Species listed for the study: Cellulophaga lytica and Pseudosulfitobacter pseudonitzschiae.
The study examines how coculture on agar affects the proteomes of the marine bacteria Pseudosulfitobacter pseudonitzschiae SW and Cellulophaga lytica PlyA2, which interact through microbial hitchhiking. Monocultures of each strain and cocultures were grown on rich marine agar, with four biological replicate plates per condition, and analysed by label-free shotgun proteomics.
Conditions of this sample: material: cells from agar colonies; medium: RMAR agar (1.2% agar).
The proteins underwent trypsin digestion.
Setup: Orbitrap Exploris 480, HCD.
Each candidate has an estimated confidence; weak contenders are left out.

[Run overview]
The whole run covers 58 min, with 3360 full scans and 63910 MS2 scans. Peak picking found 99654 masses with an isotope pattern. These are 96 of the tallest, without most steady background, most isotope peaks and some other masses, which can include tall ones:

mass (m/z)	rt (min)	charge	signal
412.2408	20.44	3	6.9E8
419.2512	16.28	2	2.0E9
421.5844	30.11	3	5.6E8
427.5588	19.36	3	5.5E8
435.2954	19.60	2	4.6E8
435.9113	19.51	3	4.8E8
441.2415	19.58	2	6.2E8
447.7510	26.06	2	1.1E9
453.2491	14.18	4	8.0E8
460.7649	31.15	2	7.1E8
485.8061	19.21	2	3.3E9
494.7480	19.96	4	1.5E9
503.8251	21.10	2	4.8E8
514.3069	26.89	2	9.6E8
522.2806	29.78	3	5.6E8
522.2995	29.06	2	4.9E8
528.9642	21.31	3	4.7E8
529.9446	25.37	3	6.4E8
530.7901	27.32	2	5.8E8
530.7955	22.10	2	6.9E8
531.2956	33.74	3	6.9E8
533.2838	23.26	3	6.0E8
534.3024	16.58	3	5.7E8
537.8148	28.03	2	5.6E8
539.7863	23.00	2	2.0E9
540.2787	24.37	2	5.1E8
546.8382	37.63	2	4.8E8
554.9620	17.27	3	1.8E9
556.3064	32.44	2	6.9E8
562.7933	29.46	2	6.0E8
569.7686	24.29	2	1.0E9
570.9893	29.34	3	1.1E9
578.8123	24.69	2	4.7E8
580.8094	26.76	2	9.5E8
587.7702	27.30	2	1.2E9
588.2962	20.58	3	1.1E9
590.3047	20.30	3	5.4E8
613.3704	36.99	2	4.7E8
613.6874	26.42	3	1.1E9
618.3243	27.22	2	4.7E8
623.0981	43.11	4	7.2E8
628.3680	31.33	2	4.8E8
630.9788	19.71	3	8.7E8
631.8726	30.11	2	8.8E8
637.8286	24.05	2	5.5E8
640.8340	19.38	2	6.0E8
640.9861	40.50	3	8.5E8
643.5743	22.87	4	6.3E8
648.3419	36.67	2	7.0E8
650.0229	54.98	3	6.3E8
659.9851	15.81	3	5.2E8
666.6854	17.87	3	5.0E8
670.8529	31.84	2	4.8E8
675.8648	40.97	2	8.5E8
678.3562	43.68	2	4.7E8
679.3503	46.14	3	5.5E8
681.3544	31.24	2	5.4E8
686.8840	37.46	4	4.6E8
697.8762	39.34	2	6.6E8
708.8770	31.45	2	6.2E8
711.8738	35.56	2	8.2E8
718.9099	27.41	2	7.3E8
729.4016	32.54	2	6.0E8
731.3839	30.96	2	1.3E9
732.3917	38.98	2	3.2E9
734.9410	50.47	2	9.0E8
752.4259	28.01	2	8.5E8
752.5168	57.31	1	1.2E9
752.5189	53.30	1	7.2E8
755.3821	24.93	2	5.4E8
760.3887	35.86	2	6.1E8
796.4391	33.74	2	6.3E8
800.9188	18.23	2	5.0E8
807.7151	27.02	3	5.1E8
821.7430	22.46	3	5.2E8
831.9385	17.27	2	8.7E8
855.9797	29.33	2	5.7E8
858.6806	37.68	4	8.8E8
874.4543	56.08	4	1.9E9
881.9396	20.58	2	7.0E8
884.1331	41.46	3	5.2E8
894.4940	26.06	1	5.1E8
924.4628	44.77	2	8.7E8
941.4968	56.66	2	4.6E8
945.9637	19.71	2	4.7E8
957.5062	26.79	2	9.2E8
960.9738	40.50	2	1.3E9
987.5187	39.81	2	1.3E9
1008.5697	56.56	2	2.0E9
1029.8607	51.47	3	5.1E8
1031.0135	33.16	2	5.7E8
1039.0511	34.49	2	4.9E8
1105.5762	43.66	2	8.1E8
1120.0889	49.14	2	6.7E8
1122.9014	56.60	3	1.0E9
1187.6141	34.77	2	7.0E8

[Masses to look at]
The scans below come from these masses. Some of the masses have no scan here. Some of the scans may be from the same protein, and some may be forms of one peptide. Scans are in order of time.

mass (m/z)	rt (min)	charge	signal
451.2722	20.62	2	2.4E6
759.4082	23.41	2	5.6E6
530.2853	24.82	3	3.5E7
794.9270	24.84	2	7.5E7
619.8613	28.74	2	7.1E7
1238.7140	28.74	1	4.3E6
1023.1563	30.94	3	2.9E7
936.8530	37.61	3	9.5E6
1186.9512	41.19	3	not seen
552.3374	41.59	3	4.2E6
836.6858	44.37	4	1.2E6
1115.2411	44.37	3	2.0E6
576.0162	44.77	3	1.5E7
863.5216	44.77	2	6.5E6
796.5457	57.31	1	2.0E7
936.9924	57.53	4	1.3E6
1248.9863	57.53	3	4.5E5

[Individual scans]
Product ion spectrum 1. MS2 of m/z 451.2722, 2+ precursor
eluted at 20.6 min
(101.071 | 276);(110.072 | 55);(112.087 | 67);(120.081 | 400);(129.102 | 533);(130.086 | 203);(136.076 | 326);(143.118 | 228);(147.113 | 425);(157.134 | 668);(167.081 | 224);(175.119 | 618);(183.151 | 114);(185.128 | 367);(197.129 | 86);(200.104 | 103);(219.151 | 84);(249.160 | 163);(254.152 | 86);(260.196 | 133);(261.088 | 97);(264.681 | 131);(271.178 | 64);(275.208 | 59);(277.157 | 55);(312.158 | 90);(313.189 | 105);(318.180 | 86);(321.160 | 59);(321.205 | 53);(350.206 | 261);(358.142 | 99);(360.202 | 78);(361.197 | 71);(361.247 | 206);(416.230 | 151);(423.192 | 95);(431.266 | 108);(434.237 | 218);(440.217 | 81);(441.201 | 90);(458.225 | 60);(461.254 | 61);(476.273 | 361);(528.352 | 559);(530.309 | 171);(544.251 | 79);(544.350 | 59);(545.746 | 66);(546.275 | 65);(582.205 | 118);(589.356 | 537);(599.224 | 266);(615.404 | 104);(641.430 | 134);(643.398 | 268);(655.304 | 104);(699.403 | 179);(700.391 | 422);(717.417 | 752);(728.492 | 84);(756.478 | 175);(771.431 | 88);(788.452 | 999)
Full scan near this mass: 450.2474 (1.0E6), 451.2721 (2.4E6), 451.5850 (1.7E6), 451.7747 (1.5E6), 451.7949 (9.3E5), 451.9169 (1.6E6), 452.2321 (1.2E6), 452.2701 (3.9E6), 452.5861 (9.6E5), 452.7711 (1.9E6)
Match: LAQIDTLK [almost certain, 99%]
Annotated peaks:
ion	m/z
y7	788.452
y6	717.417
a2	157.134
y5	589.356
y1-H2O	129.102
y1	147.113
y6-NH3	700.391
b2	185.128
y4	476.273
imm. Q	101.071
y6-H2O++	350.206
y3	361.247
y1-NH3	130.086
y6-H2O	699.403
y2	260.196
b3	313.189
AQ internal	200.104
y7-NH3	771.431
QIDT internal	458.225

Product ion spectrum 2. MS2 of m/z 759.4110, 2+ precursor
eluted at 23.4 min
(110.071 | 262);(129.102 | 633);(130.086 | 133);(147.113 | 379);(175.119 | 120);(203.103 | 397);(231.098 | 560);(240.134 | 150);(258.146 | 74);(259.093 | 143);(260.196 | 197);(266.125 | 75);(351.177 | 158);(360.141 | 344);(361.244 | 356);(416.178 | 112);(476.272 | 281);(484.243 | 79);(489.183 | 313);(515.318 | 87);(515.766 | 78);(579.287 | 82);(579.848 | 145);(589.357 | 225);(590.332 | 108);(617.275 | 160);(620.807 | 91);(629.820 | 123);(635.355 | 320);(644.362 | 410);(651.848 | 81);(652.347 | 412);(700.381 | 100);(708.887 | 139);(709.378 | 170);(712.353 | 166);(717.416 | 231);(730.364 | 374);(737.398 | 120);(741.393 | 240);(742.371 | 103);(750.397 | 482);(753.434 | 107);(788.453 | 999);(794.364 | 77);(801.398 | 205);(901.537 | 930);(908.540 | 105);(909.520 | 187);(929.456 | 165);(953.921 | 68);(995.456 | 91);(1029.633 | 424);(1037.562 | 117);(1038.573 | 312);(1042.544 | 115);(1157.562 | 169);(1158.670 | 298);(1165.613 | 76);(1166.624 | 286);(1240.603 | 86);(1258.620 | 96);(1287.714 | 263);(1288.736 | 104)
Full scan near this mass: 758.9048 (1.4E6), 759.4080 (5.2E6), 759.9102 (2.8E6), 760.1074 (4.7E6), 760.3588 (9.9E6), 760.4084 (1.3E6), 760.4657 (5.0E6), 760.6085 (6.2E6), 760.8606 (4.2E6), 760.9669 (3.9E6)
Against scan 1, this peptide measures about 616.28 Da heavier. Shared peaks include that scan's y1, y2, y3, y4, y5, y6 and y7. Moved by the same mass: that scan's b2 to 801.398 (b7 here), b3 to 929.456 (b8 here).
Match: TEEEKLAQIDTLK [almost certain, 99%]
Annotated peaks:
ion	m/z
y7	788.453
y8	901.537
y1-H2O	129.102
b2	231.098
precursor-H2O++	750.397
y9	1029.633
y11++	644.362
a2	203.103
y1	147.113
b6	730.364
y3	361.244
b3	360.141
y11-H2O++	635.355
b4	489.183
y10	1158.670
y4	476.272
y11	1287.714
y6	717.416
y5	589.357
b7	801.398
y2	260.196
b10	1157.562
b6-H2O	712.353
b8	929.456
b5	617.275
EK-H2O internal	240.134
y10++	579.848
EE internal	259.093
y12++	708.887
y1-NH3	130.086
b11++	629.820
b9	1042.544
y6-NH3	700.381
b11	1258.620
b11-H2O++	620.807
y9++	515.318
b11-H2O	1240.603
b10++	579.287
EK internal	258.146

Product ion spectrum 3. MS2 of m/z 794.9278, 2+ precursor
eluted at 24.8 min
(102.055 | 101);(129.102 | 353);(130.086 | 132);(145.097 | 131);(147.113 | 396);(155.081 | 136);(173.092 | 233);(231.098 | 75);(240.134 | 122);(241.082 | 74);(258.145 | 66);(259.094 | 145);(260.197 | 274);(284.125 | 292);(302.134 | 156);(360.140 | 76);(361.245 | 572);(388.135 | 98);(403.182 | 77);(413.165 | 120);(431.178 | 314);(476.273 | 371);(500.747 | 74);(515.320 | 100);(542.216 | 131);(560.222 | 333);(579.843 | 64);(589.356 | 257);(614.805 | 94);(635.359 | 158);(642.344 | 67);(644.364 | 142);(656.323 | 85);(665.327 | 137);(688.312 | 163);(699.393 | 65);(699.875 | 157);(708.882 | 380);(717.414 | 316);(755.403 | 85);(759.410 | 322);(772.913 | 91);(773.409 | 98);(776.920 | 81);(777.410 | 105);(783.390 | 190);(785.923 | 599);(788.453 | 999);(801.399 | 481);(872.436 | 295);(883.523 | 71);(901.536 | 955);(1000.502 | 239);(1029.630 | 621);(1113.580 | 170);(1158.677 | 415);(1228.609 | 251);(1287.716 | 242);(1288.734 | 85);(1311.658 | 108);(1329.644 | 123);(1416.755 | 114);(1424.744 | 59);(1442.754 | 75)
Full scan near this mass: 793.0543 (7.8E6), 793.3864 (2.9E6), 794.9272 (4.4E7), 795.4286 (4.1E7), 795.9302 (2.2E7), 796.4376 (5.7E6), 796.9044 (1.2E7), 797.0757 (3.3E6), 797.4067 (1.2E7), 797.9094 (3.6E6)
Relative to scan 2, this peptide measures about 71.03 Da heavier. The peaks in common include scan 2's y8, y9, y9++, y10, y10++, y11, y11++ and y12++. Moved by the same mass: that scan's b2 to 302.134 (b3 here), b3 to 431.178 (b4 here), b4 to 560.222 (b5 here), b5 to 688.312 (b6 here), b6 to 801.399 (b7 here).
Match: ATEEEKLAQIDTLK [almost certain, 99%]
Annotated peaks:
ion	m/z
y7	788.453
y8	901.536
y9	1029.630
precursor-H2O++	785.923
y3	361.245
b7	801.399
y10	1158.677
y1	147.113
y12++	708.882
y4	476.273
y1-H2O	129.102
b5	560.222
y13++	759.410
y6	717.414
b4	431.178
b8	872.436
b3-H2O	284.125
y2	260.197
y5	589.356
b11	1228.609
y11	1287.716
b9	1000.502
b2	173.092
b7-H2O	783.390
b10	1113.580
b6	688.312
y11-H2O++	635.359
y12-H2O++	699.875
b3	302.134
EE internal	259.094
y11++	644.364
b12++	665.327
b2-H2O	155.081
y1-NH3	130.086
a2	145.097
b5-H2O	542.216
b12	1329.644
EK-H2O internal	240.134
b4-H2O	413.165
y12	1416.755
b12-H2O	1311.658
imm. E	102.055
y9++	515.320
a7	773.409
EEE internal	388.135
b11++	614.805
b12-H2O++	656.323
a4	403.182
TEE internal	360.140
b13	1442.754
TE internal	231.098
EE-H2O internal	241.082
b9++	500.747
y8-H2O	883.523
EK internal	258.145
y10++	579.843
b13-H2O	1424.744

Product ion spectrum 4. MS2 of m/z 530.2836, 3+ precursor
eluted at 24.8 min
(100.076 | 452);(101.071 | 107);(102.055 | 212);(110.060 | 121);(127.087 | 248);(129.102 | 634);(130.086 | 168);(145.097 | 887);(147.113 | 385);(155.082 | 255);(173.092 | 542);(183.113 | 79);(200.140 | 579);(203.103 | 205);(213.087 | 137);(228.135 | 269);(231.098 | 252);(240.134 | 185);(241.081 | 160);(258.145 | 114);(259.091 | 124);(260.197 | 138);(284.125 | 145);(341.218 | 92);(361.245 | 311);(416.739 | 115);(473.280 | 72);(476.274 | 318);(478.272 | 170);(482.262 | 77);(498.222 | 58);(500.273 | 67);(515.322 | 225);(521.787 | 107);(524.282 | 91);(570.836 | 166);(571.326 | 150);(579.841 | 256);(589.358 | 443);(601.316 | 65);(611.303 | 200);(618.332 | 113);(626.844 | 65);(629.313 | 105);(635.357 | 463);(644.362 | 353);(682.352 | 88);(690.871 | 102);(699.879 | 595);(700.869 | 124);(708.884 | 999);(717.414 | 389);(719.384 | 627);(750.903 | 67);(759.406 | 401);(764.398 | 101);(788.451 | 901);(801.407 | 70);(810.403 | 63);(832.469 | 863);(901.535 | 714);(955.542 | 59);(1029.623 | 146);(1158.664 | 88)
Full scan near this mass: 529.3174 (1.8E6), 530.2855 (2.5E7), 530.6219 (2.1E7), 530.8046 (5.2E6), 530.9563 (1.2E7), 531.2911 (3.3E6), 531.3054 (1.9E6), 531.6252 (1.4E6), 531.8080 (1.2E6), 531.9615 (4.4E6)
Same neutral mass as scan 3, at another charge and at about the same time. Shared peaks include that scan's y8, y9, y9++, y10, y10++, y11++, y12++ and y13++.
Match: ATEEEKLAQIDTLK [highly likely, 90%]
Annotated peaks:
ion	m/z
y12++	708.884
y7	788.451
a2	145.097
y8	901.535
y1-H2O	129.102
y12-H2O++	699.879
b2	173.092
y11-H2O++	635.357
y5	589.358
y13++	759.406
y6	717.414
y1	147.113
y11++	644.362
y4	476.274
y3	361.245
y10++	579.841
b2-H2O	155.082
TE internal	231.098
y9++	515.322
imm. E	102.055
TE-CO internal	203.103
EK-H2O internal	240.134
y1-NH3	130.086
y10-H2O++	570.836
EE-H2O internal	241.081
y10-NH3++	571.326
y9	1029.623
b3-H2O	284.125
y2	260.197
TE-H2O internal	213.087
EE internal	259.091
EK internal	258.145
imm. Q	101.071
precursor-H2O+++	524.282
y10	1158.664
b7	801.407
EEKL internal	500.273

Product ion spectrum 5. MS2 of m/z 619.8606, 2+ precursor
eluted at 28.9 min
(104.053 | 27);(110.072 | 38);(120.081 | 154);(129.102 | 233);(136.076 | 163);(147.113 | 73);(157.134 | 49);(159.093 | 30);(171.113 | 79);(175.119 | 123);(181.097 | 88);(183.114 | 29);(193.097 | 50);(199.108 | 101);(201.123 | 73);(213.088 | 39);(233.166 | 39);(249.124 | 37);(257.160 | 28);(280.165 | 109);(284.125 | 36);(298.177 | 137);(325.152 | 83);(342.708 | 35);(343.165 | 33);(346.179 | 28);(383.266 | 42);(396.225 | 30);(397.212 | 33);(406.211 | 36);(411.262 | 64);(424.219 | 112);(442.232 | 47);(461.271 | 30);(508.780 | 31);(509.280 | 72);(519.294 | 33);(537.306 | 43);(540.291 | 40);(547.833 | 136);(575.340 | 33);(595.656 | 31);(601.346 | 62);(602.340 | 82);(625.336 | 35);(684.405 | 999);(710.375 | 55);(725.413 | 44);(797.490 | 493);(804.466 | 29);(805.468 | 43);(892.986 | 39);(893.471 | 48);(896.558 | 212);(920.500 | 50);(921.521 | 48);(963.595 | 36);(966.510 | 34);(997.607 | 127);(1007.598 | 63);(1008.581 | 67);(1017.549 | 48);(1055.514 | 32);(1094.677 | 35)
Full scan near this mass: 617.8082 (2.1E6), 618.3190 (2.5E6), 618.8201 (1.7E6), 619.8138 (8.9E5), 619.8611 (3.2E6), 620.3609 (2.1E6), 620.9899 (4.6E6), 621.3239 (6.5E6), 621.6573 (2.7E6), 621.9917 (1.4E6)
Match: GSPTVLPAEVIR [almost certain, 99%]
Annotated peaks:
ion	m/z
y6	684.405
y7	797.490
y8	896.558
PTV internal	298.177
y10++	547.833
y9	997.607
y1	175.119
b5-H2O	424.219
PTV-H2O internal	280.165
PT internal	199.108
PT-H2O internal	181.097
b4-H2O	325.152
PT-CO internal	171.113
TV internal	201.123
PTVL internal	411.262
b5	442.232
b6-H2O	537.306
y6++	342.708
PAEV internal	397.212
b4	343.165
TV-H2O internal	183.114

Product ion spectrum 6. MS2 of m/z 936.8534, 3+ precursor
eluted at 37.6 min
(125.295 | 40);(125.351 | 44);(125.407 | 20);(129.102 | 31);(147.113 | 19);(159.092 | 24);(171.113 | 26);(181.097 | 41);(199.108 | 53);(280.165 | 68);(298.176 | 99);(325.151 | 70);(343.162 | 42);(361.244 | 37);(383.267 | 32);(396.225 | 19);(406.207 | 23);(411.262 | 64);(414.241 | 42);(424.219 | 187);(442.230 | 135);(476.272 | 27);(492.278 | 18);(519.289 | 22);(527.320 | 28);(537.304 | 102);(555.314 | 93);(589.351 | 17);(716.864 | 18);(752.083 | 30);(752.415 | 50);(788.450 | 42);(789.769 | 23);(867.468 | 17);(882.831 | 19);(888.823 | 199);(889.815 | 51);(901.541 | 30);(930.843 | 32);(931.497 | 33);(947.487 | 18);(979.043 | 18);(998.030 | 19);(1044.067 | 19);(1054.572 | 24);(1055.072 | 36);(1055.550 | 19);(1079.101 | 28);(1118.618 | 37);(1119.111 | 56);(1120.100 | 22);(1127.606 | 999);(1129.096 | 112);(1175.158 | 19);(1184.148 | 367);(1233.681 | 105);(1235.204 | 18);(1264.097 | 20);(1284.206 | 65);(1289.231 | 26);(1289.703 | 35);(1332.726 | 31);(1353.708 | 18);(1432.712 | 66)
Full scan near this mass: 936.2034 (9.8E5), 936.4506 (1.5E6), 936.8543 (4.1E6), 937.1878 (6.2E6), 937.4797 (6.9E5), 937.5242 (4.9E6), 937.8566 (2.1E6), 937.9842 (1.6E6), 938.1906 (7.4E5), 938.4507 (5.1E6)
Relative to scan 3, this peptide measures about 1219.70 Da heavier. The peaks in common include scan 3's y1, y3, y4, y5, y7 and y8.
Match: GSPTVLPAEVIRATEEEKLAQIDTLK [almost certain, 99%]
Annotated peaks:
ion	m/z
y20++	1127.606
y21++	1184.148
b5-H2O	424.219
b5	442.230
y22++	1233.681
b6-H2O	537.304
PTV internal	298.176
b6	555.314
b4-H2O	325.151
PTV-H2O internal	280.165
y23++	1284.206
PTVL internal	411.262
y20-NH3++	1119.111
PT internal	199.108
b15-H2O++	752.415
b4	343.162
y7	788.450
PT-H2O internal	181.097
y20-H2O++	1118.618
y3	361.244
precursor-H2O+++	930.843
y24++	1332.726
y1-H2O	129.102
y8	901.541
a6	527.320
y19++	1079.101
y4	476.272
PT-CO internal	171.113
y21-H2O++	1175.158
y1	147.113
y17++	979.043
y5	589.351

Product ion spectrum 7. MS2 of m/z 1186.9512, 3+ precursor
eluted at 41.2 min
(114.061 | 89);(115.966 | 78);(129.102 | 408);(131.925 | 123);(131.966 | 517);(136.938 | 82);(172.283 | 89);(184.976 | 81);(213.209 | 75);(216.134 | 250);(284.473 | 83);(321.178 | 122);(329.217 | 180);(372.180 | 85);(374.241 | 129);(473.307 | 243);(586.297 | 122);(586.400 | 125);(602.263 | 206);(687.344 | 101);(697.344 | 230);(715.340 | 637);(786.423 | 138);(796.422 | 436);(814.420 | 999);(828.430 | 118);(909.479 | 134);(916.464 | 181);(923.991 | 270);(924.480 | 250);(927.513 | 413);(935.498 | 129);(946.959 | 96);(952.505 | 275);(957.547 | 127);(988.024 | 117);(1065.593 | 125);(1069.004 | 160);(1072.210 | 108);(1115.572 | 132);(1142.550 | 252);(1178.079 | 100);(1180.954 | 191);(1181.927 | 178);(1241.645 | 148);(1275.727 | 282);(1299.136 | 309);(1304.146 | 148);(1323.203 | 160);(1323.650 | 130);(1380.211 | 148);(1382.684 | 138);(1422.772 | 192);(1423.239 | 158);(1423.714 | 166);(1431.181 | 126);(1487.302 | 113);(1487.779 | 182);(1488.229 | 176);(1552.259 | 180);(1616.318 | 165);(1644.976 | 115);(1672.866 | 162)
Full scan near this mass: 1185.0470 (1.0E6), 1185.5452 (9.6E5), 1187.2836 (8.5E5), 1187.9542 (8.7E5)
Match: SKIQEESLYYETLKHTGEFPIIGVNTFLSSK [highly likely, 90%]
Annotated peaks:
ion	m/z
y7	796.422
y1-H2O	129.102
y12	1275.727
y9	952.505
y17++	923.991
b19++	1142.550
b2	216.134
b6-H2O	697.344
y13	1422.772
precursor-H2O+++	1180.954
b15-H2O++	916.464
b3	329.217
b22++	1304.146
b23-H2O++	1323.650
y9-NH3	935.498
y10	1065.593
y3	321.178
y18++	988.024

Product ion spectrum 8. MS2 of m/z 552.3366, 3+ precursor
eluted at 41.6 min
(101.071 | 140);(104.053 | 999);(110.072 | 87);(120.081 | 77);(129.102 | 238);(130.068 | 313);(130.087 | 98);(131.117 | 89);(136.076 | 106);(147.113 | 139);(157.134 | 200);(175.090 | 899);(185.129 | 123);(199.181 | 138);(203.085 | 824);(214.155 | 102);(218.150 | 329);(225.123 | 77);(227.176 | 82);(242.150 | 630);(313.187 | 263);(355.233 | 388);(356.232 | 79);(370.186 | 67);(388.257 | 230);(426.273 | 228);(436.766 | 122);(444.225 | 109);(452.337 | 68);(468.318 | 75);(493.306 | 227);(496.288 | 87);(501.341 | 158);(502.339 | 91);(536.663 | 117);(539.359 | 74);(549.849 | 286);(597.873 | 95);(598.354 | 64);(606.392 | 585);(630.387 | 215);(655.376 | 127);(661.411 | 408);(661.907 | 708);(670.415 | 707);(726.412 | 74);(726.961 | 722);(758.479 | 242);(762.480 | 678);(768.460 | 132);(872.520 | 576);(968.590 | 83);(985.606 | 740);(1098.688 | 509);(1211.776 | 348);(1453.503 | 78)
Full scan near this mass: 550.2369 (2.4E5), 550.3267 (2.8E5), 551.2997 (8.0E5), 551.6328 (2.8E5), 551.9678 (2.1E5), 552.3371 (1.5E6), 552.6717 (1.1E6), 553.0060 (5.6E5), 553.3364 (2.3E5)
Match: MAIQLIINKELGLAK [almost certain, 99%]
Annotated peaks:
ion	m/z
imm. M	104.053
a2	175.090
b2	203.085
y9	985.606
y13++	726.961
y12-NH3++	661.907
y12++	670.415
y14++	762.480
IQ internal	242.150
y11++	606.392
y8	872.520
y10	1098.688
y12-H2O++	661.411
IQL internal	355.233
y11	1211.776
y2	218.150
y10++	549.849
AIQ internal	313.187
y7	758.479
y1-H2O	129.102
y4	388.257
AIQL internal	426.273
y9++	493.306
y6	630.387
AI-CO internal	157.134
y5	501.341
imm. Q	101.071
y1	147.113
LI-CO internal	199.181
AI internal	185.129
y8++	436.766
b4	444.225
IQ-CO internal	214.155
y1-NH3	130.087
y11-NH3++	597.873
LI internal	227.176
INK internal	356.232
IQLI internal	468.318

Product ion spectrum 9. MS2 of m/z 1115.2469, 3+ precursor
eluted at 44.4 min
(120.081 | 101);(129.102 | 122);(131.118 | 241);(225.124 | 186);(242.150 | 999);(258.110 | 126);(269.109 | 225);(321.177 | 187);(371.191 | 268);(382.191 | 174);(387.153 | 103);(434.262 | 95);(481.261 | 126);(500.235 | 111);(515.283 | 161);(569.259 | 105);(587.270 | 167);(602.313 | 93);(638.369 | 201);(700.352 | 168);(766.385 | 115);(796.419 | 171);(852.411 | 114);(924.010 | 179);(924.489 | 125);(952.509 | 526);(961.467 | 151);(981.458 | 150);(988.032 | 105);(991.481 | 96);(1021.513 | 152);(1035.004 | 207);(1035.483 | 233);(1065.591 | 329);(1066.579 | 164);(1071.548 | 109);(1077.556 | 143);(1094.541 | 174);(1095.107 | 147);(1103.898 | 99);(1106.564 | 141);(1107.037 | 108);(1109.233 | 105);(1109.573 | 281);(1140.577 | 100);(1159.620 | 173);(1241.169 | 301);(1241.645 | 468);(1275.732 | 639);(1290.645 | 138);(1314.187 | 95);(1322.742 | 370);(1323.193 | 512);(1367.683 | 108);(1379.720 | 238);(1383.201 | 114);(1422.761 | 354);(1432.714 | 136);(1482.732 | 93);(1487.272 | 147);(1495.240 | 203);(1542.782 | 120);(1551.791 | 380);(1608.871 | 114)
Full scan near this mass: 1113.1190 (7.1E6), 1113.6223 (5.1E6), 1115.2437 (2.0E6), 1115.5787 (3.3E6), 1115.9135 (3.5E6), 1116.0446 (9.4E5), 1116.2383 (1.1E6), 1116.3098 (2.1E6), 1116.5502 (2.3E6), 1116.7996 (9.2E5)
Against scan 7, this peptide measures about 215.11 Da lighter. Shared peaks include that scan's y3, y7, y9, y10, y12 and y18++. Shifted by that mass, divided by the ion's charge: that scan's b19++ to 1035.004 (b17++ here).
Match: IQEESLYYETLKHTGEFPIIGVNTFLSSK [almost certain, 99%]
Annotated peaks:
ion	m/z
b2	242.150
y12	1275.732
y9	952.509
y27++	1551.791
y25++	1422.761
y10	1065.591
y22++	1241.169
precursor-NH3+++	1109.573
b3	371.191
b17++	1035.004
y12++	638.369
y3	321.177
b2-NH3	225.124
y21++	1159.620
y7	796.419
b6	700.352
b5	587.270
b16++	961.467
y20++	1095.107
y26++	1487.272
QE internal	258.110
y1-H2O	129.102
y27-H2O++	1542.782
y15	1608.871
b4	500.235
b5-H2O	569.259
y18++	988.032
precursor-H2O+++	1109.233
QEE internal	387.153
imm. F	120.081
y23-NH3++	1314.187
y4	434.262

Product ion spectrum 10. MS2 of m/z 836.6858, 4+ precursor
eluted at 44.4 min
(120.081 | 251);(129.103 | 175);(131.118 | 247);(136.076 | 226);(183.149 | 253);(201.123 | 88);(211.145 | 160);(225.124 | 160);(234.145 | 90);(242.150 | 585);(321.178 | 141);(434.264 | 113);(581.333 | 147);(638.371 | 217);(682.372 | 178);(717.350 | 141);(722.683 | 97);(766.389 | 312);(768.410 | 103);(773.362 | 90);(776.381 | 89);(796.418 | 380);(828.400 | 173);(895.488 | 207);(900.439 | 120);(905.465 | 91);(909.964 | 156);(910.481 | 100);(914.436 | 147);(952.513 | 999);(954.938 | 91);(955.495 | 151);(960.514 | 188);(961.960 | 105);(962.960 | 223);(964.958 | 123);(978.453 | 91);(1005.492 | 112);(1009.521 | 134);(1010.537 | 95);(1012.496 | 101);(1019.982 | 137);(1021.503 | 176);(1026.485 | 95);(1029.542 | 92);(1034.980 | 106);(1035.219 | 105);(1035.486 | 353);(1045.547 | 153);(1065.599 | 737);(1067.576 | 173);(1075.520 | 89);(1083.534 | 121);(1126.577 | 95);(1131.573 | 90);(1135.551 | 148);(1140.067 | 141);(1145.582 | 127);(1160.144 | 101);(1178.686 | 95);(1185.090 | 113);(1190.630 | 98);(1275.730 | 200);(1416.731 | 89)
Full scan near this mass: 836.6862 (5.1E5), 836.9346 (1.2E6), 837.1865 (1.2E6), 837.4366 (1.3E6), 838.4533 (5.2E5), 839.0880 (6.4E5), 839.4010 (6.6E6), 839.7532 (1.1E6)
Same neutral mass as scan 9, at another charge and at about the same time. Recurring here: that scan's b17++, y3, y4, y7, y9, y10, y12 and y12++.
Match: IQEESLYYETLKHTGEFPIIGVNTFLSSK [highly likely, 90%]
Annotated peaks:
ion	m/z
y9	952.513
y10	1065.599
b2	242.150
y7	796.418
PI-CO internal	183.149
imm. F	120.081
imm. Y	136.076
y12++	638.371
y8	895.488
y12	1275.730
y6	682.372
y1-H2O	129.103
PI internal	211.145
b2-NH3	225.124
y5	581.333
b19++	1140.067
y3	321.178
b18++	1083.534
y4	434.264
b17++	1034.980
b18+++	722.683
b8	1026.485
y11	1178.686
y2	234.145
b19-NH3++	1131.573
SL internal	201.123

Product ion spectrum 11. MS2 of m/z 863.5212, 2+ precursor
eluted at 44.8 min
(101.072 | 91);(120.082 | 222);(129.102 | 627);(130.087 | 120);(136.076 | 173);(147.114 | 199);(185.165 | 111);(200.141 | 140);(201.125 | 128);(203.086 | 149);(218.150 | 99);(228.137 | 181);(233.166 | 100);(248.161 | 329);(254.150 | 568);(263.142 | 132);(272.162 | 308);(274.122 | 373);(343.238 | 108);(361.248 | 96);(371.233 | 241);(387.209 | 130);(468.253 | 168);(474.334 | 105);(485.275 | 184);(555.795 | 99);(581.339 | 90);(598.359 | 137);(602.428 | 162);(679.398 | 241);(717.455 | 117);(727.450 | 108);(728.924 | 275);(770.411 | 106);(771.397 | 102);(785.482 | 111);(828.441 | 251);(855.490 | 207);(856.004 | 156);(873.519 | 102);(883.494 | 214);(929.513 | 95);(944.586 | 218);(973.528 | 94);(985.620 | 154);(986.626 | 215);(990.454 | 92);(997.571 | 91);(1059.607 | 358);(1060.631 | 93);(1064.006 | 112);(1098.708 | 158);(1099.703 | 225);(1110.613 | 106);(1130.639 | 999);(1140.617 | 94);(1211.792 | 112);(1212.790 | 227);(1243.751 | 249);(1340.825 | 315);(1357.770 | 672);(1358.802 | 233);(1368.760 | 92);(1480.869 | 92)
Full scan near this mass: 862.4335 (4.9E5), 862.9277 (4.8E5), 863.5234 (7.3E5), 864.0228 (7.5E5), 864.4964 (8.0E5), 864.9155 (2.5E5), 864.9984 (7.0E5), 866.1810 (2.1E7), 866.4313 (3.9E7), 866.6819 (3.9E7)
Relative to scan 8, the neutral mass is about 71.04 Da heavier. The peaks in common include that scan's y1, y2, y9, y10 and y11. Moved by the same mass: that scan's b2 to 274.122 (b3 here).
Match: AMAIQLIINKELGLAK [almost certain, 99%]
Annotated peaks:
ion	m/z
y1-H2O	129.102
b3	274.122
y4-NH3	371.233
y8-NH3	855.490
y1	147.114
y10	1098.708
y9	985.620
b2	203.086
y2-H2O	200.141
b4	387.209
y2-NH3	201.125
y1-NH3	130.087
y11	1211.792
y2	218.150
imm. Q	101.072

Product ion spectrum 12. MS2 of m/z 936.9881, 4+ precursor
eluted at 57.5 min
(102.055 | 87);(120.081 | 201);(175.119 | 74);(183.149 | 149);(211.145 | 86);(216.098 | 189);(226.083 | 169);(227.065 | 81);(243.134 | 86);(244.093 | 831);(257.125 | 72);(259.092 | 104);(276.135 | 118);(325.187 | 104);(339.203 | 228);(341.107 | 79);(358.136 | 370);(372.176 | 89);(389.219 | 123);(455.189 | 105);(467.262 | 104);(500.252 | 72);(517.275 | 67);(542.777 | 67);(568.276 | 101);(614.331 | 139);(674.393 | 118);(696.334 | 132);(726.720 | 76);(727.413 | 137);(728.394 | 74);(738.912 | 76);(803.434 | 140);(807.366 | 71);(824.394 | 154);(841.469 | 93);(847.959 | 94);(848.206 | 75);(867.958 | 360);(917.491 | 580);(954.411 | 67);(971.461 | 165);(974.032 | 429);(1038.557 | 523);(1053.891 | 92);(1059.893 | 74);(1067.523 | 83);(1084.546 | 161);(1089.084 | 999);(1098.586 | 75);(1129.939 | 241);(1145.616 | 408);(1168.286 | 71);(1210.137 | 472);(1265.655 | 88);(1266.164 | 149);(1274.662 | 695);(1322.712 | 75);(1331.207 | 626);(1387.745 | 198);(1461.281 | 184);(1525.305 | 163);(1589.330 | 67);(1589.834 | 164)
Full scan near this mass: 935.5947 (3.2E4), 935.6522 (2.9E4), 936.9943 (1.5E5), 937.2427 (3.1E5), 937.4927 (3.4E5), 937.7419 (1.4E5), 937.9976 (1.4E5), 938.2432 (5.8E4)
Match: NENPIQGAFIIEELTELVEEAVLKEFDRITER [almost certain, 99%]
Annotated peaks:
ion	m/z
y18++	1089.084
b2	244.093
y21++	1274.662
y22++	1331.207
y15++	917.491
y17++	1038.557
y20++	1210.137
y16++	974.032
y19++	1145.616
b3	358.136
y14++	867.958
y29+++	1129.939
PIQ internal	339.203
imm. F	120.081
y23++	1387.745
a2	216.098
y24++	1461.281
b2-H2O	226.083
b9	971.461
y27++ 13C	1589.834
y26++	1525.305
b10	1084.546
b8	824.394
y21-NH3++	1266.164
PI-CO internal	183.149
y13++	803.434
PIQGAF internal	614.331
b6	696.334
GAFI internal	389.219
GAF internal	276.135
y5	674.393
b4	455.189
PIQGA internal	467.262
NPI internal	325.187
EE internal	259.092
b5	568.276
IEE internal	372.176
y21-H2O++	1265.655
imm. E	102.055
IE internal	243.134
PI internal	211.145
b10-NH3	1067.523
b2-NH3	227.065
b3-NH3	341.107
y12++	738.912
y1	175.119
y27+++	1059.893
QGA internal	257.125
b8-NH3	807.366
y27++	1589.330

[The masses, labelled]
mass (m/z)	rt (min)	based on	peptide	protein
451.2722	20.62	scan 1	LAQIDTLK	icmF
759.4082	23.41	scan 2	TEEEKLAQIDTLK	icmF
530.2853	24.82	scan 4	ATEEEKLAQIDTLK	icmF
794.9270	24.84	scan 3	ATEEEKLAQIDTLK	icmF
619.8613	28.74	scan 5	GSPTVLPAEVIR	icmF
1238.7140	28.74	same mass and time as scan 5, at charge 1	GSPTVLPAEVIR	icmF
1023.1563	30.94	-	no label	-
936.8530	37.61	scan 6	GSPTVLPAEVIRATEEEKLAQIDTLK	icmF
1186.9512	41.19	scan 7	SKIQEESLYYETLKHTGEFPIIGVNTFLSSK	icmF
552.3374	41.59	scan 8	MAIQLIINKELGLAK	icmF
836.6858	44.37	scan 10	IQEESLYYETLKHTGEFPIIGVNTFLSSK	icmF
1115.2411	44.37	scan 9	IQEESLYYETLKHTGEFPIIGVNTFLSSK	icmF
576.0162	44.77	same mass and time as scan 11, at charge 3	AMAIQLIINKELGLAK	icmF
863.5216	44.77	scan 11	AMAIQLIINKELGLAK	icmF
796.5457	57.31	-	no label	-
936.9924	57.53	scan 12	NENPIQGAFIIEELTELVEEAVLKEFDRITER	icmF
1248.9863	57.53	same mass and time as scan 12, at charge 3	NENPIQGAFIIEELTELVEEAVLKEFDRITER	icmF

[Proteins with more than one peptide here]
- Scans 1, 2, 3, 4, 5, 6, 7, 8, 9, 10, 11 and 12: 10 peptides of Fused isobutyryl-CoA mutase (icmF, F0RHS9). These scans cover residues 975-1022 and 1036-1092 of its 1149 residues.